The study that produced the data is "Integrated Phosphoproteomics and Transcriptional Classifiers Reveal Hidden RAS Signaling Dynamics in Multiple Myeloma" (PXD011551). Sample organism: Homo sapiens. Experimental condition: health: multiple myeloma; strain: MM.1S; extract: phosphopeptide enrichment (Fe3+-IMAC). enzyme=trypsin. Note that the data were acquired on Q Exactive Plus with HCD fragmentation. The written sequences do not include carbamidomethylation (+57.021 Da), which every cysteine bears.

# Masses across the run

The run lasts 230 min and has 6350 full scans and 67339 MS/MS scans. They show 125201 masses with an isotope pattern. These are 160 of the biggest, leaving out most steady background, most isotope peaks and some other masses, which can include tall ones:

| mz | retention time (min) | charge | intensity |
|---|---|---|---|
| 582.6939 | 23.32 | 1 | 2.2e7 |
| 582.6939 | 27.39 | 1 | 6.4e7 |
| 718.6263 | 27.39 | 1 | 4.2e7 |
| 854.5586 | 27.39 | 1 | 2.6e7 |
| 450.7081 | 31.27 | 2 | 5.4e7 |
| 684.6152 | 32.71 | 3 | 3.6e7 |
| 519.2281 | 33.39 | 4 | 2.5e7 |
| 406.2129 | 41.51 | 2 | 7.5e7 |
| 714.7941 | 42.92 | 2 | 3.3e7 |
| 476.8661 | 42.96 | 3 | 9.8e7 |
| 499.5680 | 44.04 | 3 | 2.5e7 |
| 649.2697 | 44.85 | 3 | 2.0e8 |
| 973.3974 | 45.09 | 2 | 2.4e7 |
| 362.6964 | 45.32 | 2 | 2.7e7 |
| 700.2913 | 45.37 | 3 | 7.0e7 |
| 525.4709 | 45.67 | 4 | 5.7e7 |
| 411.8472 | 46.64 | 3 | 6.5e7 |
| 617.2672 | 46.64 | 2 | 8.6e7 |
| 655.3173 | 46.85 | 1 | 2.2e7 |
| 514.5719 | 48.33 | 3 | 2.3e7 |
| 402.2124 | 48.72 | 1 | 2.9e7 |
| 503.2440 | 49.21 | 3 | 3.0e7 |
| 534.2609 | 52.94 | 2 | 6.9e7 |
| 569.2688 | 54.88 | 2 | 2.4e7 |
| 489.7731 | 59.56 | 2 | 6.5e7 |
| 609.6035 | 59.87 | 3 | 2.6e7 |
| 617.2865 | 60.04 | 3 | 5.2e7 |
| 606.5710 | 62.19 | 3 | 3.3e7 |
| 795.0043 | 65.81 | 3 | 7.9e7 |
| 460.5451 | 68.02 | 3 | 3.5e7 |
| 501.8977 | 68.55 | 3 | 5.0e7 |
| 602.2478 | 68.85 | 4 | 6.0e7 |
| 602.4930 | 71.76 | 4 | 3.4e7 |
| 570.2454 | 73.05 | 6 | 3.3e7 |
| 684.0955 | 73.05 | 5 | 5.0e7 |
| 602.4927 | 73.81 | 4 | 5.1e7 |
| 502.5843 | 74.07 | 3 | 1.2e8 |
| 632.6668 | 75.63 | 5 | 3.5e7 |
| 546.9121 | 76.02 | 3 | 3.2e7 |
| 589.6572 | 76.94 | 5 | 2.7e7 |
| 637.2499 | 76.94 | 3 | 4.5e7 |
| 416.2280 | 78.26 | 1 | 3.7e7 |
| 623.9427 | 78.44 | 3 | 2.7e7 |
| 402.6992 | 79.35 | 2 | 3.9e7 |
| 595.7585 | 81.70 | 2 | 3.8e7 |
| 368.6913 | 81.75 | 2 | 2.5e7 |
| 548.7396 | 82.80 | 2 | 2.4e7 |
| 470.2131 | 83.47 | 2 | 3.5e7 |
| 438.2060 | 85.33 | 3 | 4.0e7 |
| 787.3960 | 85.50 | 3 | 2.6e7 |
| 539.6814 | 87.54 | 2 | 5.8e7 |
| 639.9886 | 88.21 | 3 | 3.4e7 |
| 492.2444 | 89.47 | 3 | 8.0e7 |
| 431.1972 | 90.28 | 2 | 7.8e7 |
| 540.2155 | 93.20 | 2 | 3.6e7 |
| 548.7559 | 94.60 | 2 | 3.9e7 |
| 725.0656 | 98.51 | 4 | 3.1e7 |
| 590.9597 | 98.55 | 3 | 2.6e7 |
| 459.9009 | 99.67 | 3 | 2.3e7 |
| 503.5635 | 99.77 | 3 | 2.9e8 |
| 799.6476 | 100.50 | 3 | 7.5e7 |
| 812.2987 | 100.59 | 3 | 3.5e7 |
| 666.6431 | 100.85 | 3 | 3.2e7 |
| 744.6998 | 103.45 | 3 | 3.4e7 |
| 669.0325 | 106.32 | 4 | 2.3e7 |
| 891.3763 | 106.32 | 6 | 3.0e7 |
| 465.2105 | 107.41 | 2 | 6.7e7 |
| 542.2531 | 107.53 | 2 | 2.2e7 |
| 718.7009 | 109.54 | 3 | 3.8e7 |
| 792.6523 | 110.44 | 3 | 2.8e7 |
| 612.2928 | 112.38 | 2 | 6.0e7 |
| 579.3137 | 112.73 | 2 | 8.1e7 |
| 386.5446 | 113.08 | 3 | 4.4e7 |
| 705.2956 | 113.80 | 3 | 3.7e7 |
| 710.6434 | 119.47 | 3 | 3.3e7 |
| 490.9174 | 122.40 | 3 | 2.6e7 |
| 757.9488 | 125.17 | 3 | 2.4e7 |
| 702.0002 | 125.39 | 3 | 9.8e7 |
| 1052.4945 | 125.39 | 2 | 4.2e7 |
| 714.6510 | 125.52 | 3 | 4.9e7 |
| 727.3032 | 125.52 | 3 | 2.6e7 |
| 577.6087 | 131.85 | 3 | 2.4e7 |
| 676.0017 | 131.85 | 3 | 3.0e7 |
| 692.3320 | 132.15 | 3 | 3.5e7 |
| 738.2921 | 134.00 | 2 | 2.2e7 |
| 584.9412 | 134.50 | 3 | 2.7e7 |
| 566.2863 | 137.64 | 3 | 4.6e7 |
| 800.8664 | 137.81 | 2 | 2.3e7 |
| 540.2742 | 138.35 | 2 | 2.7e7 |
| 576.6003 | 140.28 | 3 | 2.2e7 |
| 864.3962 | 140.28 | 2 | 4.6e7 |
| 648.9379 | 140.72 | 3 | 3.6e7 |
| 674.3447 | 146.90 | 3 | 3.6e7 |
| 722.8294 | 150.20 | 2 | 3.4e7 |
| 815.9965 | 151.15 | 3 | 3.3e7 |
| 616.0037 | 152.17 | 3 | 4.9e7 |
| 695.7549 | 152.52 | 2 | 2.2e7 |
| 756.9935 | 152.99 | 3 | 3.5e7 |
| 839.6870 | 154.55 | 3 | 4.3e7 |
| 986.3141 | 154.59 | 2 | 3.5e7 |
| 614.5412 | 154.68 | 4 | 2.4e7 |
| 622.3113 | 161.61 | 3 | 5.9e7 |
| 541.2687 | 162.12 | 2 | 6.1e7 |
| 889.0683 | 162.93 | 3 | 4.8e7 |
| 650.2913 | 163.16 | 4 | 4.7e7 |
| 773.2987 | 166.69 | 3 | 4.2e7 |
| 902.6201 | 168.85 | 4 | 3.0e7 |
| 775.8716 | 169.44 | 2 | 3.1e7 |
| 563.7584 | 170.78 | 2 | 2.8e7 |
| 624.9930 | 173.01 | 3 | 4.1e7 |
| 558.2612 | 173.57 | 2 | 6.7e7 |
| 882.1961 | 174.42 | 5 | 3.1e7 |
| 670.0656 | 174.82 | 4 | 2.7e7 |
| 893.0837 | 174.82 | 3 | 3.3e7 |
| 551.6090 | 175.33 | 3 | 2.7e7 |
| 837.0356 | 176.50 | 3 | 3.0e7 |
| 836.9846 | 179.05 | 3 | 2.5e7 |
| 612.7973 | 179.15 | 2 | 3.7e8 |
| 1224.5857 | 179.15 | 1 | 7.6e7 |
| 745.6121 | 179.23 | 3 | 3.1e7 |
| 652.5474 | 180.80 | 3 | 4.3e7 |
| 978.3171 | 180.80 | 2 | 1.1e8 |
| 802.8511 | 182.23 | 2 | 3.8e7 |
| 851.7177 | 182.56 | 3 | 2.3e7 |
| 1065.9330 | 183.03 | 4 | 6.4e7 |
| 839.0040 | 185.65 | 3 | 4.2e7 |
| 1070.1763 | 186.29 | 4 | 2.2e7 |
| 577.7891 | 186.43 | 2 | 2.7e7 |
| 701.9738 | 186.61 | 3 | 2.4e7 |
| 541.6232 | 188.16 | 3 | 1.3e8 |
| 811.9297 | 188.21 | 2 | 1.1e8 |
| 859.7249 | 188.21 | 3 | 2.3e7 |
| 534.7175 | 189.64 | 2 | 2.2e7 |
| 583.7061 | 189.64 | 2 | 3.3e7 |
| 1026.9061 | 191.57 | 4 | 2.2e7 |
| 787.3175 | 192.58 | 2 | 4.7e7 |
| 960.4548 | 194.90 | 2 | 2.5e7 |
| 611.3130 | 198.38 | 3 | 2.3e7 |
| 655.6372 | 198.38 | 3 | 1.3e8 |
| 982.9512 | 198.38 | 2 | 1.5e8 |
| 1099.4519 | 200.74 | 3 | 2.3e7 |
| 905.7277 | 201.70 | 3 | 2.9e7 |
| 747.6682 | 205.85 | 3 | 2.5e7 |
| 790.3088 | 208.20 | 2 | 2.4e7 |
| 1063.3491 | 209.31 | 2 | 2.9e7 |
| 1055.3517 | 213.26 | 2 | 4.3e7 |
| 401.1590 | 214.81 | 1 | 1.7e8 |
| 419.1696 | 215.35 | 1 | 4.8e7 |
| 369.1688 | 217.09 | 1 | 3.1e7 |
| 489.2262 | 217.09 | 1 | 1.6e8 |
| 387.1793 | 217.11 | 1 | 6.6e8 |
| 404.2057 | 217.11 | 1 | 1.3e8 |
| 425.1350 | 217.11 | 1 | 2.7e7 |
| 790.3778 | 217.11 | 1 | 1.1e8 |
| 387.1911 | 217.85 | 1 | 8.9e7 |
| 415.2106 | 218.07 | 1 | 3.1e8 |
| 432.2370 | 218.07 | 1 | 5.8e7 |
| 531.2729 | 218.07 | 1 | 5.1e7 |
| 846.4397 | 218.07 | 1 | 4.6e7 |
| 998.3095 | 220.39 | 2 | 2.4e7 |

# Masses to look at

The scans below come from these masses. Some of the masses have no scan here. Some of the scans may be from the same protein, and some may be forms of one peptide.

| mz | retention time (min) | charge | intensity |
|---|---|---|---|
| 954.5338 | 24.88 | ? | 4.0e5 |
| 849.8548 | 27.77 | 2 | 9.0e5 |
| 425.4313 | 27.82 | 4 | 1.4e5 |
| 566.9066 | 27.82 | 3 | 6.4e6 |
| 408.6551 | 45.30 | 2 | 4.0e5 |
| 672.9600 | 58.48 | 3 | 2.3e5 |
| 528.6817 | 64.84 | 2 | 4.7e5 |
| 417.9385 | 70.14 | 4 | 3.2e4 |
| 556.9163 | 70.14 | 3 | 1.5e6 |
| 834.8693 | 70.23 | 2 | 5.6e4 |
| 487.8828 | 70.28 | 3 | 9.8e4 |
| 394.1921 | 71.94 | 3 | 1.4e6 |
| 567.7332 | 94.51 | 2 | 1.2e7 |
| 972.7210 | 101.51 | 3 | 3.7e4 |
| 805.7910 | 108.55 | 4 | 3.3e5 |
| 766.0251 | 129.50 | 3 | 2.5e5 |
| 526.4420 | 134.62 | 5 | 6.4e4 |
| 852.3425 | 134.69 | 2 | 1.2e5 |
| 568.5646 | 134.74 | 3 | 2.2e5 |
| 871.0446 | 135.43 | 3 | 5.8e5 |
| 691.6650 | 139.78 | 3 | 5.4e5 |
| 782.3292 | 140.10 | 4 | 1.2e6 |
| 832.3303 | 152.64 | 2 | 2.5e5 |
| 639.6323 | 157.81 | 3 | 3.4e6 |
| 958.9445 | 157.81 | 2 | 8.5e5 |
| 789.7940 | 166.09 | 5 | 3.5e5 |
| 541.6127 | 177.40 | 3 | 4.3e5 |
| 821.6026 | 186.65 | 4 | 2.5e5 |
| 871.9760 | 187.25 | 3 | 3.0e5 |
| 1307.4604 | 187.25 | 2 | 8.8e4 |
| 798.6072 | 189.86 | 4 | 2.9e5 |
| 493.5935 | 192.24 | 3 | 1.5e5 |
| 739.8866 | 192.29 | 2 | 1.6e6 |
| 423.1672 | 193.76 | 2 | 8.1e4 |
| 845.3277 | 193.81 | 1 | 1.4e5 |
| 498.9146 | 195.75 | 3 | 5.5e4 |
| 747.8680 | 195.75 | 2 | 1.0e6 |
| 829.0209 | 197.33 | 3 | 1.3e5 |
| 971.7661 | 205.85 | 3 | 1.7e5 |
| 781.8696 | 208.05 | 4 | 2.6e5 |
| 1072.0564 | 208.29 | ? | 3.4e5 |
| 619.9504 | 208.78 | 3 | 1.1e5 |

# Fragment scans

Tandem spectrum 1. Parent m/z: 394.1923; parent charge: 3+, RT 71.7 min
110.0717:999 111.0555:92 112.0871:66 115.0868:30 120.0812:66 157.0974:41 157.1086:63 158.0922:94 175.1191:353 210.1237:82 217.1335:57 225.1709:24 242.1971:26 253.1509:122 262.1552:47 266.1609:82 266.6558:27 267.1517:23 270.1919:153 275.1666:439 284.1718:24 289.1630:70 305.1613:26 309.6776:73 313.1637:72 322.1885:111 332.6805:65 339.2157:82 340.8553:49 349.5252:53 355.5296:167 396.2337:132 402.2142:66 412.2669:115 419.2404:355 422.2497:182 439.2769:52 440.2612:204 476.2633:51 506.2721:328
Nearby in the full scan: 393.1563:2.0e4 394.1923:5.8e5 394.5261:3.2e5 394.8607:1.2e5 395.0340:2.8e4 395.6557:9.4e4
Best match: RLS(+79.97)THSPFR
Match confidence: 60%
Other contenders: RLST(+79.97)HSPFR (35%)
The peaks do not settle the modification site.
From: Protein 4.1 (EPB41, P11171)
Matched peaks (best match):
110.0717,immonium H
112.0871,immonium R-NH3
120.0812,immonium F
157.1086,y1-H2O
158.0922,y1-NH3
175.1191,y1
210.1237,y3 2+
242.1971,a2
270.1919,b2
289.1630,b5-H3PO4 2+
305.1613,y2-NH3
313.1637,y5-H2O 2+
322.1885,y2
332.6805,b6-H3PO4 2+
339.2157,b3-H3PO4
402.2142,y3-NH3
419.2404,y3
440.2612,b4-H3PO4
506.2721,y4

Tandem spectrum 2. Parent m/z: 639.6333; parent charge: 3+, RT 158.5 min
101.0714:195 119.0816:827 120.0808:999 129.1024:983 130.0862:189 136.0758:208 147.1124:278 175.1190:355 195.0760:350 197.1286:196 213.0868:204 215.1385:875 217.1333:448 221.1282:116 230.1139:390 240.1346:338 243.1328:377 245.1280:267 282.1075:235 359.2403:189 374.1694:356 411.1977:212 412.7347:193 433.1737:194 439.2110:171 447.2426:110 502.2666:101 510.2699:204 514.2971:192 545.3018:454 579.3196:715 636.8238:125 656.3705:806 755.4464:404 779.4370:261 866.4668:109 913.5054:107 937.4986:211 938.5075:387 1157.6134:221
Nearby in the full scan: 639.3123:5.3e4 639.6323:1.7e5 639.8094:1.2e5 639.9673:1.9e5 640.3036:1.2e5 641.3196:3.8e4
Best match: TQS(+79.97)TFDPFEKPANQVK
Match confidence: 50%
Other contenders: TQST(+79.97)FDPFEKPANQVK (35%)
The peaks do not settle the modification site.
From: Cyclin-dependent kinase 14 (CDK14, O94921)
Matched peaks (best match):
101.0714,immonium Q
120.0808,immonium F
129.1024,y1-H2O
130.0862,y1-NH3
147.1124,y1
213.0868,b2-NH3
230.1139,b2
374.1694,int. PFE
411.1977,int. PANQ
502.2666,int. PFEK
579.3196,y10 2+
636.8238,y11 2+
656.3705,y6
913.5054,y8
1157.6134,y10

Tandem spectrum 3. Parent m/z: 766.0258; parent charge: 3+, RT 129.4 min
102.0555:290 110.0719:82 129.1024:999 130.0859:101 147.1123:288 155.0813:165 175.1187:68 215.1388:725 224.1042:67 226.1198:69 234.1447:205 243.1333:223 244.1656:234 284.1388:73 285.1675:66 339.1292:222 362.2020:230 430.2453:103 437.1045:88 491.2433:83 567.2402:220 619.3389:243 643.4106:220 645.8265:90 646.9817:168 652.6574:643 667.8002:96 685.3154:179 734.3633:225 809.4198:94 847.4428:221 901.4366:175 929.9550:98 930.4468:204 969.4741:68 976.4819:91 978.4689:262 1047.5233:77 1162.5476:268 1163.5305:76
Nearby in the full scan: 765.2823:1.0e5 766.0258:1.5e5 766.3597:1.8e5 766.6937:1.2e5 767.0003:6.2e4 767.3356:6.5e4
Best match: LEPGS(+79.97)DVEVKDAELDKEGASK
Match confidence: 99%
From: ATPase family AAA domain-containing protein 2B (ATAD2B, Q9ULI0)
Matched peaks:
102.0555,immonium E
129.1024,y1-H2O
130.0859,y1-NH3
147.1123,y1
155.0813,int. PG
215.1388,a2
234.1447,y2
243.1333,b2
362.2020,y4
437.1045,int. PGS(+79.97)D
491.2433,y5
619.3389,y6
645.8265,y12 2+
685.3154,y19 3+
734.3633,y7
809.4198,y15 2+
847.4428,y8
901.4366,y17-H3PO4 2+
929.9550,y18-H3PO4 2+
976.4819,y9
978.4689,y19-H3PO4 2+
1047.5233,y10
1162.5476,y11

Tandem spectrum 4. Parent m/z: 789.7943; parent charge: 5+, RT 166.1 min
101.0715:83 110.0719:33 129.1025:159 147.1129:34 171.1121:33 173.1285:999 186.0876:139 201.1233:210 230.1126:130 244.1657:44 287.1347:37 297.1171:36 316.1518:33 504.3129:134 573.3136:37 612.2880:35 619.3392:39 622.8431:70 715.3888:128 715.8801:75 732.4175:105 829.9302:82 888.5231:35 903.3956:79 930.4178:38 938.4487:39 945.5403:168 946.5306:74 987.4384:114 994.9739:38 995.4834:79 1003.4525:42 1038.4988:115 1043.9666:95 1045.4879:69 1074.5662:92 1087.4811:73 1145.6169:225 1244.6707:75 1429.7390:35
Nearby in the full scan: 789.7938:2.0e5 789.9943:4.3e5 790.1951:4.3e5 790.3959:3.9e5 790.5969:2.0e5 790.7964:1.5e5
Best match: SLDGAAAVDSADRS(+79.97)PRPTSAPAITQGQVAEGGVLDASAKK
Match confidence: 55%
Other contenders: SLDGAAAVDS(+79.97)ADRSPRPTSAPAITQGQVAEGGVLDASAKK (15%); SLDGAAAVDSADRSPRPTS(+79.97)APAITQGQVAEGGVLDASAKK (15%); SLDGAAAVDSADRSPRPT(+79.97)SAPAITQGQVAEGGVLDASAKK (10%)
The peaks do not settle the modification site.
From: Protein 4.1 (EPB41, P11171)
Matched peaks (best match):
101.0715,immonium Q
129.1025,y1-H2O
147.1129,y1
171.1121,int. AV
173.1285,a2
186.0876,int. QG
201.1233,b2
230.1126,int. TQ
287.1347,int. TQG
316.1518,b3
504.3129,y5
573.3136,y12 2+
619.3392,y6
622.8431,y13 2+
715.3888,y15 2+
732.4175,y7
829.9302,y17 2+
888.5231,y9
945.5403,y10
1003.4525,b20 2+
1038.4988,b22-H3PO4 2+
1074.5662,y11
1087.4811,b22 2+
1145.6169,y12
1244.6707,y13
1429.7390,y15

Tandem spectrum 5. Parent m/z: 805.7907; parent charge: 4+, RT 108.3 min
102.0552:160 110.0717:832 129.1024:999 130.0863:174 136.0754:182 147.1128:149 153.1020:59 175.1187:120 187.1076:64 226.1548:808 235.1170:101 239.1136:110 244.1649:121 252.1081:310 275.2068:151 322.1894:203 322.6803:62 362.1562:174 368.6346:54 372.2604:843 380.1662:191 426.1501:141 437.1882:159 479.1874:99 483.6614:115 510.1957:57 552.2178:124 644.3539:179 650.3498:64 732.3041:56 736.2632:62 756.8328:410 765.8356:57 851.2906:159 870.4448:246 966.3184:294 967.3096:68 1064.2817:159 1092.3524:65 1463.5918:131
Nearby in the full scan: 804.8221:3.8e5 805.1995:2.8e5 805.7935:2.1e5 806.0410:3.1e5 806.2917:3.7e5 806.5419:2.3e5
Best match: HNQGDS(+79.97)DDDVEETHPMDGNDS(+79.97)DYDPKK
Match confidence: 90%
From: REST corepressor 3 (RCOR3, Q9P2K3)
Matched peaks:
102.0552,immonium E
110.0717,immonium H
129.1024,y1-H2O
130.0863,y1-NH3
136.0754,immonium Y
147.1128,y1
226.1548,int. PK
235.1170,int. HP
239.1136,int. TH
252.1081,b2
275.2068,y2
362.1562,b3-H2O
368.6346,b7-H3PO4 2+
372.2604,y3
380.1662,b3
426.1501,b8-H3PO4 2+
437.1882,b4
483.6614,b9-H3PO4 2+
552.2178,b5
650.3498,y5
732.3041,y13-H3PO4 2+
736.2632,b7-H3PO4
851.2906,b8-H3PO4
966.3184,b9-H3PO4
1064.2817,b9
1463.5918,y13-H3PO4

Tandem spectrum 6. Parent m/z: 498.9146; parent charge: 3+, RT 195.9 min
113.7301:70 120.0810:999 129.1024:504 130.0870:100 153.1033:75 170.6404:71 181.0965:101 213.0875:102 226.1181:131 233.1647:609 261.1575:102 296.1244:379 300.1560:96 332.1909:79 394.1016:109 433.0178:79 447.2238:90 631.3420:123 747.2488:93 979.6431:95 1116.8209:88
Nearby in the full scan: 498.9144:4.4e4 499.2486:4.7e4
Best match: LFPDT(+79.97)PLALDANK
Match confidence: 90%
From: Interleukin enhancer-binding factor 3 (ILF3, Q12906)
Matched peaks:
120.0810,immonium F
129.1024,y1-H2O
130.0870,y1-NH3
213.0875,int. PD
233.1647,a2
261.1575,b2
300.1560,int. ALD
332.1909,y3
394.1016,int. PDT(+79.97)
447.2238,y4
631.3420,y6

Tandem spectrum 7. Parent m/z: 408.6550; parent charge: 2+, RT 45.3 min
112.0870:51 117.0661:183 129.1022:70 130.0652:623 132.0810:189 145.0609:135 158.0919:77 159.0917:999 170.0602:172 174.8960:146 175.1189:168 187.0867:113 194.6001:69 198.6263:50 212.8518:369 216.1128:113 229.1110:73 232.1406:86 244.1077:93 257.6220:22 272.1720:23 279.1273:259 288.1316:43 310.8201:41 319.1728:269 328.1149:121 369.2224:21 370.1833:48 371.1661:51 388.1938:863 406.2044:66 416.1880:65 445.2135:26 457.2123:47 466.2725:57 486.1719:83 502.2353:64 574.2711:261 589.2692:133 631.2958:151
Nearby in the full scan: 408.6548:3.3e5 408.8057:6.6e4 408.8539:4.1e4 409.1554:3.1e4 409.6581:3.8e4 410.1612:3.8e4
Best match: SGWS(+79.97)SGR
Match confidence: 95%
From: ATP-dependent RNA helicase DDX50 (DDX50, Q9BQ39)
Matched peaks:
112.0870,immonium R-NH3
117.0661,a2
145.0609,b2
158.0919,y1-NH3
159.0917,immonium W
175.1189,y1
194.6001,y4-H3PO4 2+
216.1128,int. GW-CO
232.1406,y2
244.1077,int. GW
319.1728,y3
328.1149,y5-NH3 2+
388.1938,y4-H3PO4
486.1719,y4
574.2711,y5-H3PO4
631.2958,y6-H3PO4

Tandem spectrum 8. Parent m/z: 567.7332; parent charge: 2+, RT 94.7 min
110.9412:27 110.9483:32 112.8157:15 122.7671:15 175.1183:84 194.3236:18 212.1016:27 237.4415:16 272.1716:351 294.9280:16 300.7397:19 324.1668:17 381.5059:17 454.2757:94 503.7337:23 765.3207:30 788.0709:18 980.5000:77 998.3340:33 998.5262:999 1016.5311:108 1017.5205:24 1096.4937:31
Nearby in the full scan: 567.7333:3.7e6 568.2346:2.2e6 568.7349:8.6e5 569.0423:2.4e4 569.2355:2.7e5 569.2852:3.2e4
Best match: none found

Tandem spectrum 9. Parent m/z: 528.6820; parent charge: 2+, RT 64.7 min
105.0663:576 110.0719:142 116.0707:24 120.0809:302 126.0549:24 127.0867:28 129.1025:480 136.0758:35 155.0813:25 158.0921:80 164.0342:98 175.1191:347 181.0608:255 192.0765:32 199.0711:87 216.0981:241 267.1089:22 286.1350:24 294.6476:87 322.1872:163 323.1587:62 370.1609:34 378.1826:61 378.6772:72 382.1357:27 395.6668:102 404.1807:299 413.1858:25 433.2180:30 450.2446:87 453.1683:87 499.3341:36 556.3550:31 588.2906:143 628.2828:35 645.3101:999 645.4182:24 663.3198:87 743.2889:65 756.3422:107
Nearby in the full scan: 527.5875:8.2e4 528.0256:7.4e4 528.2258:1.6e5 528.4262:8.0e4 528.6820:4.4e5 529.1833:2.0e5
Best match: SQGS(+79.97)S(+79.97)QFR
Match confidence: 70%
Other contenders: S(+79.97)QGS(+79.97)SQFR (15%); S(+79.97)QGSS(+79.97)QFR (10%)
The peaks do not settle the modification site.
From: Serine/threonine-protein phosphatase 2A 56 kDa regulatory subunit alpha isoform (PPP2R5A, Q15172)
Matched peaks (best match):
120.0809,immonium F
158.0921,y1-NH3
175.1191,y1
199.0711,b2-NH3
216.0981,b2
322.1872,y2
433.2180,y3-NH3
450.2446,y3
743.2889,y6-H3PO4

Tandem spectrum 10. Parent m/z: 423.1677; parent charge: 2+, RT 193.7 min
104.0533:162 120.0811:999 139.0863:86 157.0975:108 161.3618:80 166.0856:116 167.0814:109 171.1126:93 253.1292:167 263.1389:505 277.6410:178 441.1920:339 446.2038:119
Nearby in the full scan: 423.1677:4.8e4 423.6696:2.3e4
Best match: LGMNS(+79.97)PF
Match confidence: 99%
From: Transmembrane protein 94 (TMEM94, Q12767)
Matched peaks:
104.0533,immonium M
120.0811,immonium F
166.0856,y1
171.1126,b2
263.1389,y2
446.2038,y4-H3PO4

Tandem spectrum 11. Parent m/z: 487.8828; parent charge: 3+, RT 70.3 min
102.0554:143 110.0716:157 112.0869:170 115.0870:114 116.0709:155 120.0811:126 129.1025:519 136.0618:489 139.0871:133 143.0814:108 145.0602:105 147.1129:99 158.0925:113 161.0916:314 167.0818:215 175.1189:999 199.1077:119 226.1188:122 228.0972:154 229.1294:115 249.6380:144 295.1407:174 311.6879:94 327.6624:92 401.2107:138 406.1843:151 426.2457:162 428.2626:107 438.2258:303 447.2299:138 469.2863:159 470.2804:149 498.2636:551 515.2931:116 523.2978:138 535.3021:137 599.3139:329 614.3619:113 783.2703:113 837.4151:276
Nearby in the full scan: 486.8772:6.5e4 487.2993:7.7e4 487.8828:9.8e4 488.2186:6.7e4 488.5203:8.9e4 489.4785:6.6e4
Best match: TSGAPGS(+79.97)PQTPPER
Match confidence: 85%
From: Protein HEXIM2 (HEXIM2, Q96MH2)
Matched peaks:
102.0554,immonium E
112.0869,immonium R-NH3
158.0925,y1-NH3
161.0916,a2
175.1189,y1
226.1188,int. GAP
228.0972,b3-H2O
249.6380,y4 2+
401.2107,y3
406.1843,y11 3+
447.2299,y8-H3PO4 2+
498.2636,y4
599.3139,y5

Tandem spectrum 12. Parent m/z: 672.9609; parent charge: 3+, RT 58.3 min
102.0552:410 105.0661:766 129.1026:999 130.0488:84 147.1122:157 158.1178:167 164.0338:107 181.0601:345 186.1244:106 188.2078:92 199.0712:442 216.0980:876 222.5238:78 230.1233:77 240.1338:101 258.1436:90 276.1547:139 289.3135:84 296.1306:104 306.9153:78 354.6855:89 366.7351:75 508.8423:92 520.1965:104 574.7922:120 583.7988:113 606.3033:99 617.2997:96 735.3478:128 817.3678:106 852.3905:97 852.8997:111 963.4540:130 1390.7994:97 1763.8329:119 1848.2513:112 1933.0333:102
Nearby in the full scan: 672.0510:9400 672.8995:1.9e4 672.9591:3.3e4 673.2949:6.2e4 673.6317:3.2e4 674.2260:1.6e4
Best match: SQVS(+79.97)EEEGKEVESDKEK
Match confidence: 90%
From: Protein 4.1 (EPB41, P11171)
Matched peaks:
102.0552,immonium E
129.1026,y1-H2O
147.1122,y1
199.0712,b2-NH3
216.0980,b2
258.1436,y2-H2O
276.1547,y2
574.7922,y10 2+
606.3033,y5
735.3478,y6
852.3905,y15-H3PO4 2+
852.8997,y15-H3PO4 2+ iso1
963.4540,y8

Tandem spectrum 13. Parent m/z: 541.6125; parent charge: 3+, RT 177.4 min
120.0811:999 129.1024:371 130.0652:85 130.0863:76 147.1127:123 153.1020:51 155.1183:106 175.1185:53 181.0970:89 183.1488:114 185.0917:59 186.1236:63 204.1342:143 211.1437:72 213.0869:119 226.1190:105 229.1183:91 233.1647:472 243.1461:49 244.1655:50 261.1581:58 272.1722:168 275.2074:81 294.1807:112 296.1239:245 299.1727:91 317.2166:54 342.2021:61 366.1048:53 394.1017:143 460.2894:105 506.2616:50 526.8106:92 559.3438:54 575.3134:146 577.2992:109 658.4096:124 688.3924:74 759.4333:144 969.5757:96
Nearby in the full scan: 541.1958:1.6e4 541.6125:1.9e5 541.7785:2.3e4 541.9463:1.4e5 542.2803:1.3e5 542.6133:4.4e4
Relative to scan 6, this peptide measures about 128.09 Da heavier. The peaks in common include scan 6's b2. Moved by the same mass: scan 6's y3 to 460.2894 (y4 here), y4 to 575.3134 (y5 here), y6 to 759.4333 (y7 here).
Best match: LFPDT(+79.97)PLALDANKK
Match confidence: 99%
From: Interleukin enhancer-binding factor 3 (ILF3, Q12906)
Matched peaks:
120.0811,immonium F
129.1024,y1-H2O
130.0863,y1-NH3
147.1127,y1
183.1488,int. PL-CO
185.0917,int. PD-CO
211.1437,int. PL
213.0869,int. PD
229.1183,int. LD
233.1647,a2
243.1461,b2-H2O
261.1581,b2
275.2074,y2
394.1017,int. PDT(+79.97)
460.2894,y4
526.8106,y10-H3PO4 2+
575.3134,y5
688.3924,y6
759.4333,y7
969.5757,y9

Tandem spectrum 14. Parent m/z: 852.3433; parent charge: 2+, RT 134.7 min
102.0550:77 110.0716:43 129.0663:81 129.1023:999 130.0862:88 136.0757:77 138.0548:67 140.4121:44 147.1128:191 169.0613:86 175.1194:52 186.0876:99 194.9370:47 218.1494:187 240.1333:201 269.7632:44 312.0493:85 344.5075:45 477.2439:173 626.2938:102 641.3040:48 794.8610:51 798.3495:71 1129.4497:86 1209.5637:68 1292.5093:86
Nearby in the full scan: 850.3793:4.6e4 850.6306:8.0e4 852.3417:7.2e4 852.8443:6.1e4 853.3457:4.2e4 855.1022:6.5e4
Best match: GQKYFDS(+79.97)GDYNMAK
Match confidence: 99%
From: Alpha-endosulfine (ENSA, O43768) (or a close relative)
Matched peaks:
129.1023,y1-H2O
130.0862,y1-NH3
136.0757,immonium Y
147.1128,y1
169.0613,b2-NH3
186.0876,b2
218.1494,y2
477.2439,b4
626.2938,y5
798.3495,y7
1129.4497,y10-H3PO4
1292.5093,y11-H3PO4

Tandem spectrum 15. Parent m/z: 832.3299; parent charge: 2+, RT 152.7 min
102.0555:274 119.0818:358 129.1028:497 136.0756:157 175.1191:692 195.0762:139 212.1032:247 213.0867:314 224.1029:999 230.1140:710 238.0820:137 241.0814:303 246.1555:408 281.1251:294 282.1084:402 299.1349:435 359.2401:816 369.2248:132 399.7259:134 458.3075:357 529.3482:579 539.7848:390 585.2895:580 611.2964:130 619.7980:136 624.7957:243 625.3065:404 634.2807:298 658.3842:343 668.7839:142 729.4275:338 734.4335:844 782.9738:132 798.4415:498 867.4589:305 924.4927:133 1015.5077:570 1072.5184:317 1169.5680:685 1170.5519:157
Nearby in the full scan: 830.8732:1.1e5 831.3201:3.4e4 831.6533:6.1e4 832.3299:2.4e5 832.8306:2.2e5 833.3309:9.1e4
Best match: TQS(+79.97)PGGCS(+79.97)AEAVLAR
Match confidence: 99%
From: Protein HEXIM2 (HEXIM2, Q96MH2)
Matched peaks:
102.0555,immonium E
175.1191,y1
212.1032,b2-H2O
213.0867,b2-NH3
230.1140,b2
246.1555,y2
299.1349,b3-H3PO4
359.2401,y3
399.7259,y8-H3PO4 2+
458.3075,y4
529.3482,y5
585.2895,y12-H3PO4 2+
634.2807,y12 2+
658.3842,y6
668.7839,y13-H3PO4 2+
729.4275,y7
798.4415,y8-H3PO4
1015.5077,y10-H3PO4
1072.5184,y11-H3PO4
1169.5680,y12-H3PO4

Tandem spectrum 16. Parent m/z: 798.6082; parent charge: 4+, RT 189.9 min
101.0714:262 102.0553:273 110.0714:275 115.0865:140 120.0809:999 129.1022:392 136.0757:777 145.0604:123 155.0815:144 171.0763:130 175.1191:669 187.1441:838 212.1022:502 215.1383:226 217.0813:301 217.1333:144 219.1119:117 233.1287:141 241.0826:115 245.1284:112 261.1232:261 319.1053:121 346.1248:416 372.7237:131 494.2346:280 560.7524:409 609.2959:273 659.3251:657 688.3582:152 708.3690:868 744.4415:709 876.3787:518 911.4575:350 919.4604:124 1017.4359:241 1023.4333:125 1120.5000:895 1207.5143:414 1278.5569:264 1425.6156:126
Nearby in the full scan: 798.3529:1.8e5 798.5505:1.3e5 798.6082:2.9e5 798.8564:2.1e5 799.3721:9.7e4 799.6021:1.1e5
Best match: TLSTHS(+79.97)VPNISGATCSAFASPFGCPYSHR isolated at M+2
Match confidence: 45%
Other contenders: TLS(+79.97)THSVPNISGATCSAFASPFGCPYSHR isolated at M+2 (25%); TLST(+79.97)HSVPNISGATCSAFASPFGCPYSHR isolated at M+2 (15%)
The peaks do not settle the modification site.
From: Protein ITPRID2 (ITPRID2, P28290)
Matched peaks (best match):
110.0714,immonium H
120.0809,immonium F
136.0757,immonium Y
145.0604,int. SG
175.1191,y1
187.1441,a2
212.1022,int. PN
215.1383,b2
217.1333,int. PF-CO
219.1119,int. AF
233.1287,int. PY-CO
245.1284,int. PF
261.1232,int. PY
319.1053,int. CSA
560.7524,y9 2+
609.2959,b6-H3PO4
659.3251,y5
708.3690,b7-H3PO4
876.3787,y7
919.4604,b9-H3PO4
1017.4359,b9
1023.4333,y8
1120.5000,y9
1207.5143,y10
1278.5569,y11
1425.6156,y12

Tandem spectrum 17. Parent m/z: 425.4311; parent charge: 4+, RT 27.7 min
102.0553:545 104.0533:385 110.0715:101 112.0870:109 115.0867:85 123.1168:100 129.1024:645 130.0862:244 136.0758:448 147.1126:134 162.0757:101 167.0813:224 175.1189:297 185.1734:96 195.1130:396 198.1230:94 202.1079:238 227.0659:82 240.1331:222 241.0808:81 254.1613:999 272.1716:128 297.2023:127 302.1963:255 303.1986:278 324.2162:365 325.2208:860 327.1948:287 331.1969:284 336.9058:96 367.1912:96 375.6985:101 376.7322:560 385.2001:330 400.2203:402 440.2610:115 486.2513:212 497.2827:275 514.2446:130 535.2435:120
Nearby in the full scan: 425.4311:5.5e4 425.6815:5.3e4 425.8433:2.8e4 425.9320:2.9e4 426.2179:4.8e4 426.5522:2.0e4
Best match: RPMEEDGEEKS(+79.97)PSK
Match confidence: 85%
From: Interleukin enhancer-binding factor 3 (ILF3, Q12906)
Matched peaks:
102.0553,immonium E
104.0533,immonium M
112.0870,immonium R-NH3
129.1024,y1-H2O
130.0862,y1-NH3
147.1126,y1
254.1613,b2
331.1969,y3
367.1912,b3-H2O
385.2001,b3
400.2203,y4-H3PO4
486.2513,a4
514.2446,b4

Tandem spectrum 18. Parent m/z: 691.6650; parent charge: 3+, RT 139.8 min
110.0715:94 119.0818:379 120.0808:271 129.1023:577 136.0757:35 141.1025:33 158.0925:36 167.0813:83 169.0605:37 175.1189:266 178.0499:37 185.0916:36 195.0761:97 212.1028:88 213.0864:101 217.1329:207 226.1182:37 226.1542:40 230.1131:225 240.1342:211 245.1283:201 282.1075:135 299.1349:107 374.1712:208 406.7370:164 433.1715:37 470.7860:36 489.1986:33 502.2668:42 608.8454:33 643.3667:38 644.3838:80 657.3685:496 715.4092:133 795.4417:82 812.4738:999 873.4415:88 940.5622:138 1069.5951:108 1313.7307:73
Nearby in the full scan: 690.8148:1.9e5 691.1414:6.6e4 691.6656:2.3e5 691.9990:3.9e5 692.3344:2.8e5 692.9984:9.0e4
Best match: TQS(+79.97)TFDPFEKPANQVKR
Match confidence: 90%
Other contenders: TQST(+79.97)FDPFEKPANQVKR (10%)
The peaks do not settle the modification site.
From: Cyclin-dependent kinase 14 (CDK14, O94921)
Matched peaks (best match):
120.0808,immonium F
158.0925,y1-NH3
175.1189,y1
212.1028,b2-H2O
213.0864,b2-NH3
217.1329,int. PF-CO
226.1542,int. KP
230.1131,b2
245.1283,int. PF
299.1349,b3-H3PO4
374.1712,int. PFE
406.7370,y7 2+
470.7860,y8 2+
489.1986,int. DPFE
502.2668,int. PFEK
608.8454,y10 2+
644.3838,y5
657.3685,y11 2+
715.4092,y6
795.4417,y7-NH3
812.4738,y7
873.4415,y15-H3PO4 2+
940.5622,y8
1069.5951,y9
1313.7307,y11

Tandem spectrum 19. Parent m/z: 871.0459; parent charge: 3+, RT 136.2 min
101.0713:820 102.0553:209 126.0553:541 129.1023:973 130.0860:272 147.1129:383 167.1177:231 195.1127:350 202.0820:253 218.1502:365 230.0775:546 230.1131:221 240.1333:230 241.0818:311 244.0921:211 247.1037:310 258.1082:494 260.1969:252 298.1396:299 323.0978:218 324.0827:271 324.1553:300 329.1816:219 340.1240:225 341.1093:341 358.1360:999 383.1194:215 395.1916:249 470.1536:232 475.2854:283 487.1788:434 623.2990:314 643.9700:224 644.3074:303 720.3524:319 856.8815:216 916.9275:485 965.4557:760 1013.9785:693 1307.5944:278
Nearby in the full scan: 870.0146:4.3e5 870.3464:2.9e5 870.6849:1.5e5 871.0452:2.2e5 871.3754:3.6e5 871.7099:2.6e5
Best match: NDQEPPPEALDFS(+79.97)DDEKEKEAK
Match confidence: 90%
From: H/ACA ribonucleoprotein complex non-core subunit NAF1 (NAF1, Q96HR8)
Matched peaks:
101.0713,immonium Q
102.0553,immonium E
129.1023,y1-H2O
130.0860,y1-NH3
147.1129,y1
167.1177,int. PP-CO
195.1127,int. PP
202.0820,a2
218.1502,y2
230.0775,b2
230.1131,int. QE-CO
244.0921,int. DQ
258.1082,int. QE
298.1396,int. PEA
324.1553,int. EPP
329.1816,y3-H2O
340.1240,b3-H2O
341.1093,b3-NH3
358.1360,b3
395.1916,int. PPEA
470.1536,b4-NH3
475.2854,y4
487.1788,b4
916.9275,y16-H3PO4 2+
965.4557,y17-H3PO4 2+
1013.9785,y18-H3PO4 2+

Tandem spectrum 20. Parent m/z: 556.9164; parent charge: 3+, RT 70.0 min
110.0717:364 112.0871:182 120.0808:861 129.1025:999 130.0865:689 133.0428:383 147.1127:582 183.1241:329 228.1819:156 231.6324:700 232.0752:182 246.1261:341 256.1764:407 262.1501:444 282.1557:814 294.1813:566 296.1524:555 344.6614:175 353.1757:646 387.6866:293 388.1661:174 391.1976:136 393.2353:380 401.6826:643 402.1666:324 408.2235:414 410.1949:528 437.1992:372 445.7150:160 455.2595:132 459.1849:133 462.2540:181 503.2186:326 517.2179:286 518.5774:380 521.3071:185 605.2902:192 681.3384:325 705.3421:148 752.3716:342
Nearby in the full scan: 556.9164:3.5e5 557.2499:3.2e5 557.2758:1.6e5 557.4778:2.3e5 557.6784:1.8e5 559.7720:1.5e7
Best match: RVHS(+79.97)ENNACINFK
Match confidence: 99%
From: Cyclin-dependent kinase 14 (CDK14, O94921)
Matched peaks:
110.0717,immonium H
112.0871,immonium R-NH3
120.0808,b2-NH3 2+
129.1025,y1-H2O
130.0865,y1-NH3
133.0428,immonium C(cam)
147.1127,y1
228.1819,a2
231.6324,b4-H3PO4 2+
232.0752,int. AC
256.1764,b2
294.1813,y2
296.1524,b5-H3PO4 2+
353.1757,b6-H3PO4 2+
388.1661,int. CIN
391.1976,y3-NH3
393.2353,b3
402.1666,b6 2+
408.2235,y3
410.1949,b7-H3PO4 2+
445.7150,b8-H3PO4 2+
459.1849,b7 2+
462.2540,b4-H3PO4
521.3071,y4
681.3384,y5
705.3421,b6-H3PO4
752.3716,y6

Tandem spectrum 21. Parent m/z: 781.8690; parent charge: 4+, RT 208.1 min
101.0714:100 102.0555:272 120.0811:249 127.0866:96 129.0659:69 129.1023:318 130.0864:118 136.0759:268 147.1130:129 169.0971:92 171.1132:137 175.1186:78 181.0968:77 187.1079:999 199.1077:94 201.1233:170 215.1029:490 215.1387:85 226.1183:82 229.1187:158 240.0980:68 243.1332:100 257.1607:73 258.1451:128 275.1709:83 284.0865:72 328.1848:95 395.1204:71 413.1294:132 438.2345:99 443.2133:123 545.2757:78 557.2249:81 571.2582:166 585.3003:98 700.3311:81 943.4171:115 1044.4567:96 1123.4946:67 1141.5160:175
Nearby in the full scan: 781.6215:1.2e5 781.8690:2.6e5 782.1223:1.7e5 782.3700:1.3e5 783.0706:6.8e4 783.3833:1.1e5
Best match: DVLDIEQFS(+79.97)TVKGVELEPTDQDFYQK isolated at M+1
Match confidence: 60%
Other contenders: DVLDIEQFST(+79.97)VKGVELEPTDQDFYQK isolated at M+1 (25%)
The peaks do not settle the modification site.
From: Isoform GRK6B of G protein-coupled receptor kinase 6 (GRK6, P43250-2) (or a close relative)
Matched peaks (best match):
101.0714,immonium Q
102.0555,immonium E
120.0811,immonium F
129.1023,y1-H2O
130.0864,y1-NH3
136.0759,immonium Y
147.1130,y1
171.1132,int. PT-CO
181.0968,int. PT-H2O
187.1079,a2
199.1077,int. PT
201.1233,int. TV
215.1029,b2
215.1387,int. IE-CO
229.1187,int. LD
243.1332,int. IE
257.1607,y2-H2O
258.1451,y2-NH3
275.1709,y2
328.1848,b3
438.2345,y3
443.2133,b4
571.2582,y9 2+
585.3003,y4
700.3311,y5
943.4171,y7
1044.4567,y8
1123.4946,y9-H2O
1141.5160,y9

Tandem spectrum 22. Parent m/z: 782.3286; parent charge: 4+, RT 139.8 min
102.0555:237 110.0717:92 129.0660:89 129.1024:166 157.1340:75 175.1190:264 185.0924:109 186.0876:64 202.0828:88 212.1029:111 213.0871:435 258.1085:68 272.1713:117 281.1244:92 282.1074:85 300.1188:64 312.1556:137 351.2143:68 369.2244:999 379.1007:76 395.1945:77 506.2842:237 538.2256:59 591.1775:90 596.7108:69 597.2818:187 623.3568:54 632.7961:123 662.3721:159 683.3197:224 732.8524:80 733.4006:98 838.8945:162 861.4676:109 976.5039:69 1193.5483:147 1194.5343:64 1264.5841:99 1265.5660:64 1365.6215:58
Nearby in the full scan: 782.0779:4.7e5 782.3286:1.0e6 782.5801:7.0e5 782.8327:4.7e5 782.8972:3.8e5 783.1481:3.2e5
Best match: no confident match

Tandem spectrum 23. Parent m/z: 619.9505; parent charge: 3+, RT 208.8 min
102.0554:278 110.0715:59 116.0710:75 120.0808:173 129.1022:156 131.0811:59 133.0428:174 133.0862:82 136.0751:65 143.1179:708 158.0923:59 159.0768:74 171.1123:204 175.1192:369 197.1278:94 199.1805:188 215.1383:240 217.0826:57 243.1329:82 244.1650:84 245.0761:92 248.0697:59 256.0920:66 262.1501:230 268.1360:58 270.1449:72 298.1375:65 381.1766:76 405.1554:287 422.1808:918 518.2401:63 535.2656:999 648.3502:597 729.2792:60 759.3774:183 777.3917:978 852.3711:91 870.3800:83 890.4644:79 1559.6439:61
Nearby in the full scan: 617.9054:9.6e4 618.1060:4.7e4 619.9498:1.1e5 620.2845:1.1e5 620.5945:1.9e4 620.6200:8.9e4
Best match: GLGTDEDS(+79.97)LIEIICSR
Match confidence: 80%
Other contenders: GLGT(+79.97)DEDSLIEIICSR (20%)
The peaks do not settle the modification site.
From: Annexin A2 (ANXA2, P07355) (or a close relative)
Matched peaks (best match):
102.0554,immonium E
131.0811,int. GT-CO
133.0428,immonium C(cam)
143.1179,a2
158.0923,y1-NH3
159.0768,int. GT
171.1123,b2
175.1192,y1
215.1383,int. IE-CO
217.0826,int. TD
243.1329,int. IE
245.0761,int. DE
248.0697,int. CS
262.1501,y2
268.1360,y4 2+
405.1554,y3-NH3
422.1808,y3
518.2401,y4-NH3
535.2656,y4
648.3502,y5
759.3774,y6-H2O
777.3917,y6
870.3800,b9-H3PO4

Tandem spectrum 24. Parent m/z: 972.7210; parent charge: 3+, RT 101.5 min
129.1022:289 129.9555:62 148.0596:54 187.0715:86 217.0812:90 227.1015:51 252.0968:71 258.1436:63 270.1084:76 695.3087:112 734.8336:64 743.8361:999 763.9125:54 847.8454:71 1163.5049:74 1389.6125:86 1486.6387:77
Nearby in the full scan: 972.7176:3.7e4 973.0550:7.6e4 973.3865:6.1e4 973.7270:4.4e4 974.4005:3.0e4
Best match: GSSEQAES(+79.97)DNMDVPPEDDSKEGAGEQK
Match confidence: 20%
Other contenders: GSS(+79.97)EQAESDNMDVPPEDDSKEGAGEQK (20%); GS(+79.97)SEQAESDNMDVPPEDDSKEGAGEQK (20%)
The peaks do not settle the modification site.
From: Interleukin enhancer-binding factor 3 (ILF3, Q12906), if the peptide is right
Matched peaks (best match):
129.1022,y1-H2O
187.0715,int. EG
217.0812,int. SE
227.1015,int. PE
258.1436,y2-NH3
695.3087,y13 2+
734.8336,y14-H2O 2+
743.8361,y14 2+
1163.5049,y11
1389.6125,y13

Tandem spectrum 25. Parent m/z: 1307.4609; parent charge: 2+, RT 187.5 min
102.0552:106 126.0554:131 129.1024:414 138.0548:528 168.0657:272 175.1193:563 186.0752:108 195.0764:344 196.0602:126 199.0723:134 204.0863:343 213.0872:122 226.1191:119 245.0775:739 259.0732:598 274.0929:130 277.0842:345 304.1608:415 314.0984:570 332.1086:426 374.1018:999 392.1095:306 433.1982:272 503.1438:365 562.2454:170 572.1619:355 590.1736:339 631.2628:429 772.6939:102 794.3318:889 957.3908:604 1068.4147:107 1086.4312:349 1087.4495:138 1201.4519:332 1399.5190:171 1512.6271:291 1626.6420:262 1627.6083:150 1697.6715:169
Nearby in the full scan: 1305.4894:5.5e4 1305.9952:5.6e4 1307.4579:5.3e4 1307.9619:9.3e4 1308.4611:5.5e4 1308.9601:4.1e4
Best match: EM(+15.99)DESLANLS(+79.97)EDEYYS(+79.97)EEER
Match confidence: 90%
Other contenders: EM(+15.99)DES(+79.97)LANLSEDEYYS(+79.97)EEER (10%)
The peaks do not settle the modification site.
From: Lysine-specific histone demethylase 1A (KDM1A, O60341)
Matched peaks (best match):
102.0552,a1
175.1193,y1
213.0872,b2-CH4SO
245.0775,int. DE
259.0732,b2-H2O
277.0842,b2
304.1608,y2
314.0984,int. DES-H2O
332.1086,int. DES
374.1018,b3-H2O
392.1095,b3
433.1982,y3
503.1438,b4-H2O
562.2454,y4
590.1736,b5-H2O
631.2628,y5-H3PO4
794.3318,y6-H3PO4
957.3908,y7-H3PO4
1086.4312,y8-H3PO4
1201.4519,y9-H3PO4

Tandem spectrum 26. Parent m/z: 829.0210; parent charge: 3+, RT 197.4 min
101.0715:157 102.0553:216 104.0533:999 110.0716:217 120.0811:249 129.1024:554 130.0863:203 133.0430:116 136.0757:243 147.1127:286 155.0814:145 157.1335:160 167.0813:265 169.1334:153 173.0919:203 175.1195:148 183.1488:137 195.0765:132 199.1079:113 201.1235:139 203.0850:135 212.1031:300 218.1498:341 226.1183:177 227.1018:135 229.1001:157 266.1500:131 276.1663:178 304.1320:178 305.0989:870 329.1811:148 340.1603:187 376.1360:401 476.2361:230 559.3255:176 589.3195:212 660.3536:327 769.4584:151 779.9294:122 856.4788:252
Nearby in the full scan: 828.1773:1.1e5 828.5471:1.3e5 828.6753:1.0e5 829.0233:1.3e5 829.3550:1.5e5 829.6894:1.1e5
Best match: (+42.01)-MMATPNQTACNAES(+79.97)PVALEEAK
Match confidence: 85%
From: Protein HEXIM2 (HEXIM2, Q96MH2)
Matched peaks:
101.0715,immonium Q
102.0553,immonium E
104.0533,immonium M
129.1024,y1-H2O
130.0863,y1-NH3
133.0430,immonium C(cam)
147.1127,y1
155.0814,int. AT-H2O
173.0919,int. AT
199.1079,int. TP
201.1235,y2-NH3
203.0850,int. MA
212.1031,int. PN
218.1498,y2
304.1320,int. MAT
305.0989,b2
329.1811,y3-H2O
340.1603,int. PNQ
376.1360,b3
476.2361,y4
589.3195,y5
660.3536,y6
856.4788,y8

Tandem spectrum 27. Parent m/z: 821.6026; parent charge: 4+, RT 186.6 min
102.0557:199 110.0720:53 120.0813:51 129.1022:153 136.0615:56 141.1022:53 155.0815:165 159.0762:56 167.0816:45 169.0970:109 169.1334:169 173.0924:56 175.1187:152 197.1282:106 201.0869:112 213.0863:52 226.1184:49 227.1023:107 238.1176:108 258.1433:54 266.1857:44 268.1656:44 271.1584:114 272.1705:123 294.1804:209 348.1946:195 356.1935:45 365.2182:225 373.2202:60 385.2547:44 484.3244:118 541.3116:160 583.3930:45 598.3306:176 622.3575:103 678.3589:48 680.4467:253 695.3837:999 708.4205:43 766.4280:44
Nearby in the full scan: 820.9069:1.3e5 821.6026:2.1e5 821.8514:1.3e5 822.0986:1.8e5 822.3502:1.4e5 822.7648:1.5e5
Best match: AEPAS(+79.97)PDS(+79.97)PKGSS(+79.97)ETETEPPVALAPGPAPTR
Match confidence: 20%
Other contenders: AEPAS(+79.97)PDS(+79.97)PKGS(+79.97)SETETEPPVALAPGPAPTR (20%); AEPAS(+79.97)PDS(+79.97)PKGSSETET(+79.97)EPPVALAPGPAPTR (10%); AEPAS(+79.97)PDS(+79.97)PKGSSET(+79.97)ETEPPVALAPGPAPTR (10%)
The peaks do not settle the modification site.
From: Steroid hormone receptor ERR1 (ESRRA, P11474), if the peptide is right
Matched peaks (best match):
102.0557,immonium E
141.1022,int. PA-CO
155.0815,int. PG
169.0970,int. PA
169.1334,int. PV-CO
173.0924,a2
175.1187,y1
197.1282,int. PV
201.0869,b2
213.0863,int. PD
226.1184,int. APG
227.1023,int. EP
268.1656,int. PVA
271.1584,y5 2+
294.1804,int. PPV
348.1946,y7 2+
356.1935,y3-NH3
365.2182,int. PPVA
373.2202,y3
541.3116,y5
598.3306,y6
622.3575,y13 2+
678.3589,y7-NH3
695.3837,y7
766.4280,y8

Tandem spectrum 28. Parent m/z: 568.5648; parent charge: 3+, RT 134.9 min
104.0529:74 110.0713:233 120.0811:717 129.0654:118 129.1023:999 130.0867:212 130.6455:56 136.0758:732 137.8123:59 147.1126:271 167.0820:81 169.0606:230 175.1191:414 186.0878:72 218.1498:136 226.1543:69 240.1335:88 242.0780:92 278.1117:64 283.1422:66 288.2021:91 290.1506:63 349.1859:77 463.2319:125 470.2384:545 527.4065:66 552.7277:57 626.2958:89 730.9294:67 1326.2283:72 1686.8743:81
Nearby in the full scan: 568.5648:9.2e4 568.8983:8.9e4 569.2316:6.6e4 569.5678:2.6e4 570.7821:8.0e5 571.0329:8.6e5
Same neutral mass as scan 14, in a different charge state and at about the same time. The peaks in common include that scan's b2, y1, y2 and y5.
Best match: GQKYFDS(+79.97)GDYNMAK
Match confidence: 75%
Other contenders: GQKY(+79.97)FDSGDYNMAK (15%)
The peaks do not settle the modification site.
From: Alpha-endosulfine (ENSA, O43768) (or a close relative)
Matched peaks (best match):
104.0529,immonium M
120.0811,immonium F
129.1023,y1-H2O
130.0867,y1-NH3
136.0758,immonium Y
147.1126,y1
169.0606,b2-NH3
186.0878,b2
218.1498,y2
278.1117,int. YN
349.1859,y3
463.2319,y4
626.2958,y5

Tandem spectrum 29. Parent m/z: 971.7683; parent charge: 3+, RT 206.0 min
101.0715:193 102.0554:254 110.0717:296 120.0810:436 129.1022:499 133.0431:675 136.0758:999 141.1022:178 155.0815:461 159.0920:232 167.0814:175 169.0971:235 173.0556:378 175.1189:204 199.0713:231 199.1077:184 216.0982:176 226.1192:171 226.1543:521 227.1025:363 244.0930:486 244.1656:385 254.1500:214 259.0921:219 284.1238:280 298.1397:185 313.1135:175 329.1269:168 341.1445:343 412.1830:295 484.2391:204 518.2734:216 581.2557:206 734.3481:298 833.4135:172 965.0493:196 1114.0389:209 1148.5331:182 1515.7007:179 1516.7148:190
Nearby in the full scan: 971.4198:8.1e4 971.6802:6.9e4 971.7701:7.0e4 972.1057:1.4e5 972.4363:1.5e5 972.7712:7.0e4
Best match: DGACSVPGVTENLGQS(+79.97)LWEVSESHFK
Match confidence: 60%
Other contenders: DGACS(+79.97)VPGVTENLGQSLWEVSESHFK (20%); DGACSVPGVT(+79.97)ENLGQSLWEVSESHFK (10%)
The peaks do not settle the modification site.
From: Pannexin-1 (PANX1, Q96RD7)
Matched peaks (best match):
101.0715,immonium Q
102.0554,immonium E
110.0717,immonium H
120.0810,immonium F
129.1022,y1-H2O
133.0431,immonium C(cam)
159.0920,immonium W
173.0556,b2
216.0982,a3
244.0930,b3
254.1500,int. VPG
484.2391,int. PGVTE
518.2734,y4
734.3481,y6
833.4135,y7
1148.5331,y9

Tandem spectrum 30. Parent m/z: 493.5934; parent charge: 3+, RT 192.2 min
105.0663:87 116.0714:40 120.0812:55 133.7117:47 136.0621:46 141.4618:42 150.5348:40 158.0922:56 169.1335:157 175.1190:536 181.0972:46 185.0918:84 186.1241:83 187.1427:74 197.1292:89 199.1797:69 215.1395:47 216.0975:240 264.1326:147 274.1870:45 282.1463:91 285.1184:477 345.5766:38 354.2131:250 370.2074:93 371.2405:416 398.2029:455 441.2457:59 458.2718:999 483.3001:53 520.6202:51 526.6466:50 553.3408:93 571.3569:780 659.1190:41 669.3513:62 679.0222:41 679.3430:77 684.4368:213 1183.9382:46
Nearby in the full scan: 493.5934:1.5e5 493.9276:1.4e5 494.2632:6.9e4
Best match: SQS(+79.97)LPTTLLSPVR
Match confidence: 85%
Other contenders: SQSLPT(+79.97)TLLSPVR (5%)
The peaks do not settle the modification site.
From: Protein ITPRID2 (ITPRID2, P28290)
Matched peaks (best match):
158.0922,y1-NH3
169.1335,int. PV-CO
175.1190,y1
185.0918,int. SP
186.1241,y3 2+
187.1427,int. TL-CO
197.1292,int. PV
215.1395,int. TL
216.0975,b2
274.1870,y2
285.1184,b3-H3PO4
354.2131,y3-NH3
371.2405,y3
398.2029,b4-H3PO4
441.2457,y4-NH3
458.2718,y4
553.3408,y5-H2O
571.3569,y5
684.4368,y6

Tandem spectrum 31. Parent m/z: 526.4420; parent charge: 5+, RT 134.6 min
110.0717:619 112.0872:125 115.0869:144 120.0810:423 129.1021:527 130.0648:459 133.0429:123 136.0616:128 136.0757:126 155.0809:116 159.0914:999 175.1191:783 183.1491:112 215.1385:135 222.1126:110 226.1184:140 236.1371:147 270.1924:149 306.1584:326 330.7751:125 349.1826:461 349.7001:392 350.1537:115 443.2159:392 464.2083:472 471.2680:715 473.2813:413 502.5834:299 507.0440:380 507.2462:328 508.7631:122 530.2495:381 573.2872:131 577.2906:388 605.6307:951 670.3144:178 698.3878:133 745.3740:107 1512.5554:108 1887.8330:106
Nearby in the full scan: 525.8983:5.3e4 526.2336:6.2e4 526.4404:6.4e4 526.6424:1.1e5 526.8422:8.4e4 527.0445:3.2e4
Best match: no confident match

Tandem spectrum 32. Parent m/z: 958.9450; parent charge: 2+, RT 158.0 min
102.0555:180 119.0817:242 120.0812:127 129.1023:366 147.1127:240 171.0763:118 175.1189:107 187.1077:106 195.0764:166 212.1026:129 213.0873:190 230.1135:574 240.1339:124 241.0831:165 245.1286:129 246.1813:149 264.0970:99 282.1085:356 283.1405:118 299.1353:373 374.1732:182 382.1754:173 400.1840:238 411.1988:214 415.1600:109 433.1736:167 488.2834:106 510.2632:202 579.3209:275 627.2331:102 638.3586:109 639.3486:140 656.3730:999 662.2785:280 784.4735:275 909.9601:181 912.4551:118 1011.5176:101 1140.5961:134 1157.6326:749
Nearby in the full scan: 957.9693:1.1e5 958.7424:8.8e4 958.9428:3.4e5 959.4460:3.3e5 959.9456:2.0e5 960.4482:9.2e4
Against scan 18, this peptide measures about 156.10 Da lighter. Shared peaks include that scan's b2. Moved by the same mass, divided by the ion's charge: scan 18's y5 to 488.2834 (y4 here), y7 to 656.3730 (y6 here), y8 to 784.4735 (y7 here), y11 to 1157.6326 (y10 here), y11 2+ to 579.3209 (y10 2+ here).
Best match: TQS(+79.97)TFDPFEKPANQVK
Match confidence: 80%
Other contenders: TQST(+79.97)FDPFEKPANQVK (15%)
The peaks do not settle the modification site.
From: Cyclin-dependent kinase 14 (CDK14, O94921)
Matched peaks (best match):
102.0555,immonium E
120.0812,immonium F
129.1023,y1-H2O
147.1127,y1
212.1026,b2-H2O
213.0873,b2-NH3
230.1135,b2
245.1286,int. PF
246.1813,y2
283.1405,int. PAN
299.1353,b3-H3PO4
374.1732,int. PFE
400.1840,b4-H3PO4
411.1988,int. PANQ
488.2834,y4
579.3209,y10 2+
639.3486,y6-NH3
656.3730,y6
662.2785,b6-H3PO4
784.4735,y7
909.9601,precursor-H3PO4 2+
1140.5961,y10-NH3
1157.6326,y10

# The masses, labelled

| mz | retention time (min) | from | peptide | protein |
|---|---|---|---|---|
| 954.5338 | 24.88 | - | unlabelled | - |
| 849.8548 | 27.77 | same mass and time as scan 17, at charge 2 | RPMEEDGEEKS(+79.97)PSK | ILF3 |
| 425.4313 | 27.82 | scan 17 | RPMEEDGEEKS(+79.97)PSK | ILF3 |
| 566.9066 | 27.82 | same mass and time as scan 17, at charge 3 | RPMEEDGEEKS(+79.97)PSK | ILF3 |
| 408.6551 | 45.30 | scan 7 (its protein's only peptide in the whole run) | SGWS(+79.97)SGR | DDX50 (rests on one peptide) |
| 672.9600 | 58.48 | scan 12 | SQVS(+79.97)EEEGKEVESDKEK | EPB41 |
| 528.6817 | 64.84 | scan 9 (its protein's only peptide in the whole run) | SQGS(+79.97)S(+79.97)QFR (site uncertain) | PPP2R5A (rests on one peptide) |
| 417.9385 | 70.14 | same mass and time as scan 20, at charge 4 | RVHS(+79.97)ENNACINFK | CDK14 |
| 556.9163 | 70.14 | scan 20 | RVHS(+79.97)ENNACINFK | CDK14 |
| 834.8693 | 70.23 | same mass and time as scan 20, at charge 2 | RVHS(+79.97)ENNACINFK | CDK14 |
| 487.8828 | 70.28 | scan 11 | TSGAPGS(+79.97)PQTPPER | HEXIM2 |
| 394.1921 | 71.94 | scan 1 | RLS(+79.97)THSPFR (site uncertain) | EPB41 |
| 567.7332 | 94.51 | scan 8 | unlabelled | - |
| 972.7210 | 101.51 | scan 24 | GSSEQAES(+79.97)DNMDVPPEDDSKEGAGEQK (only a guess) | ILF3, if the peptide is right |
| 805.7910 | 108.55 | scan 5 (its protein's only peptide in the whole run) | HNQGDS(+79.97)DDDVEETHPMDGNDS(+79.97)DYDPKK | RCOR3 (rests on one peptide) |
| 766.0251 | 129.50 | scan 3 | LEPGS(+79.97)DVEVKDAELDKEGASK | ATAD2B |
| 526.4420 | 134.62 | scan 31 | unlabelled | - |
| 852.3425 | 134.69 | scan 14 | GQKYFDS(+79.97)GDYNMAK | ENSA (or a close relative) |
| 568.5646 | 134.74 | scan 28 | GQKYFDS(+79.97)GDYNMAK (site uncertain) | ENSA (or a close relative) |
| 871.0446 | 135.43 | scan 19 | NDQEPPPEALDFS(+79.97)DDEKEKEAK | NAF1 |
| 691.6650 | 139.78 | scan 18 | TQS(+79.97)TFDPFEKPANQVKR (site uncertain) | CDK14 |
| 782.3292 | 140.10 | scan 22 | unlabelled | - |
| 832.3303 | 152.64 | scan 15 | TQS(+79.97)PGGCS(+79.97)AEAVLAR | HEXIM2 |
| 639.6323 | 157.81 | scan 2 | TQS(+79.97)TFDPFEKPANQVK (site uncertain) | CDK14 |
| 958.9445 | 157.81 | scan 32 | TQS(+79.97)TFDPFEKPANQVK (site uncertain) | CDK14 |
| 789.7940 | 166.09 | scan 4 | SLDGAAAVDSADRS(+79.97)PRPTSAPAITQGQVAEGGVLDASAKK (site uncertain) | EPB41 |
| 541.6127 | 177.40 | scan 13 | LFPDT(+79.97)PLALDANKK | ILF3 |
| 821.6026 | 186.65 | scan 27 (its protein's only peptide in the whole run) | AEPAS(+79.97)PDS(+79.97)PKGSS(+79.97)ETETEPPVALAPGPAPTR (only a guess) | ESRRA, if the peptide is right (rests on one peptide) |
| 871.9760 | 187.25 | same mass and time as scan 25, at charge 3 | EM(+15.99)DESLANLS(+79.97)EDEYYS(+79.97)EEER (site uncertain) | KDM1A |
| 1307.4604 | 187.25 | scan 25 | EM(+15.99)DESLANLS(+79.97)EDEYYS(+79.97)EEER (site uncertain) | KDM1A |
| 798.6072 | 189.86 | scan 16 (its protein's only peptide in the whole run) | TLSTHS(+79.97)VPNISGATCSAFASPFGCPYSHR isolated at M+2 (site uncertain) | ITPRID2 (rests on one peptide) |
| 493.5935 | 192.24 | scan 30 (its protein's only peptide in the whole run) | SQS(+79.97)LPTTLLSPVR (site uncertain) | ITPRID2 (rests on one peptide) |
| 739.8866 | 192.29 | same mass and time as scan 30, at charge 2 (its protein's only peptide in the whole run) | SQS(+79.97)LPTTLLSPVR (site uncertain) | ITPRID2 (rests on one peptide) |
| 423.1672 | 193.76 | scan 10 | LGMNS(+79.97)PF | TMEM94 |
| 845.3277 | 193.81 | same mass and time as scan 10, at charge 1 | LGMNS(+79.97)PF | TMEM94 |
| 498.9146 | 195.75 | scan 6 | LFPDT(+79.97)PLALDANK | ILF3 |
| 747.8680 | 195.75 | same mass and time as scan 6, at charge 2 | LFPDT(+79.97)PLALDANK | ILF3 |
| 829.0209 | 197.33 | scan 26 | (+42.01)-MMATPNQTACNAES(+79.97)PVALEEAK | HEXIM2 |
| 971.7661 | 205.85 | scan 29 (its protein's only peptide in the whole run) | DGACSVPGVTENLGQS(+79.97)LWEVSESHFK (site uncertain) | PANX1 (rests on one peptide) |
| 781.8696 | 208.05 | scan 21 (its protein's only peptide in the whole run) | DVLDIEQFS(+79.97)TVKGVELEPTDQDFYQK isolated at M+1 (site uncertain) | GRK6 (or a close relative) (rests on one peptide) |
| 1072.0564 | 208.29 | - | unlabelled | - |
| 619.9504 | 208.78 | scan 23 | GLGTDEDS(+79.97)LIEIICSR (site uncertain) | ANXA2 (or a close relative) |

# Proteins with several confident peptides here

- Scans 1, 4 and 12: 3 peptides of Protein 4.1 (EPB41, P11171). These scans cover residues 92-108, 542-581 and 707-715 of its 864 residues.
- Scans 2, 18, 20 and 32: 3 peptides of Cyclin-dependent kinase 14 (CDK14, O94921). These scans cover residues 76-104 of its 469 residues.
- Scans 6, 13 and 17: 3 peptides of Interleukin enhancer-binding factor 3 (ILF3, Q12906). These scans cover residues 372-385 and 588-601 of its 894 residues. Scan 24 may belong here too.
- Scans 11, 15 and 26: 3 peptides of Protein HEXIM2 (HEXIM2, Q96MH2). These scans cover residues 1-36 and 74-88 of its 286 residues.
- Scans 16 and 30: 2 peptides of Protein ITPRID2 (ITPRID2, P28290). These scans cover residues 737-749 and 864-892 of its 1259 residues.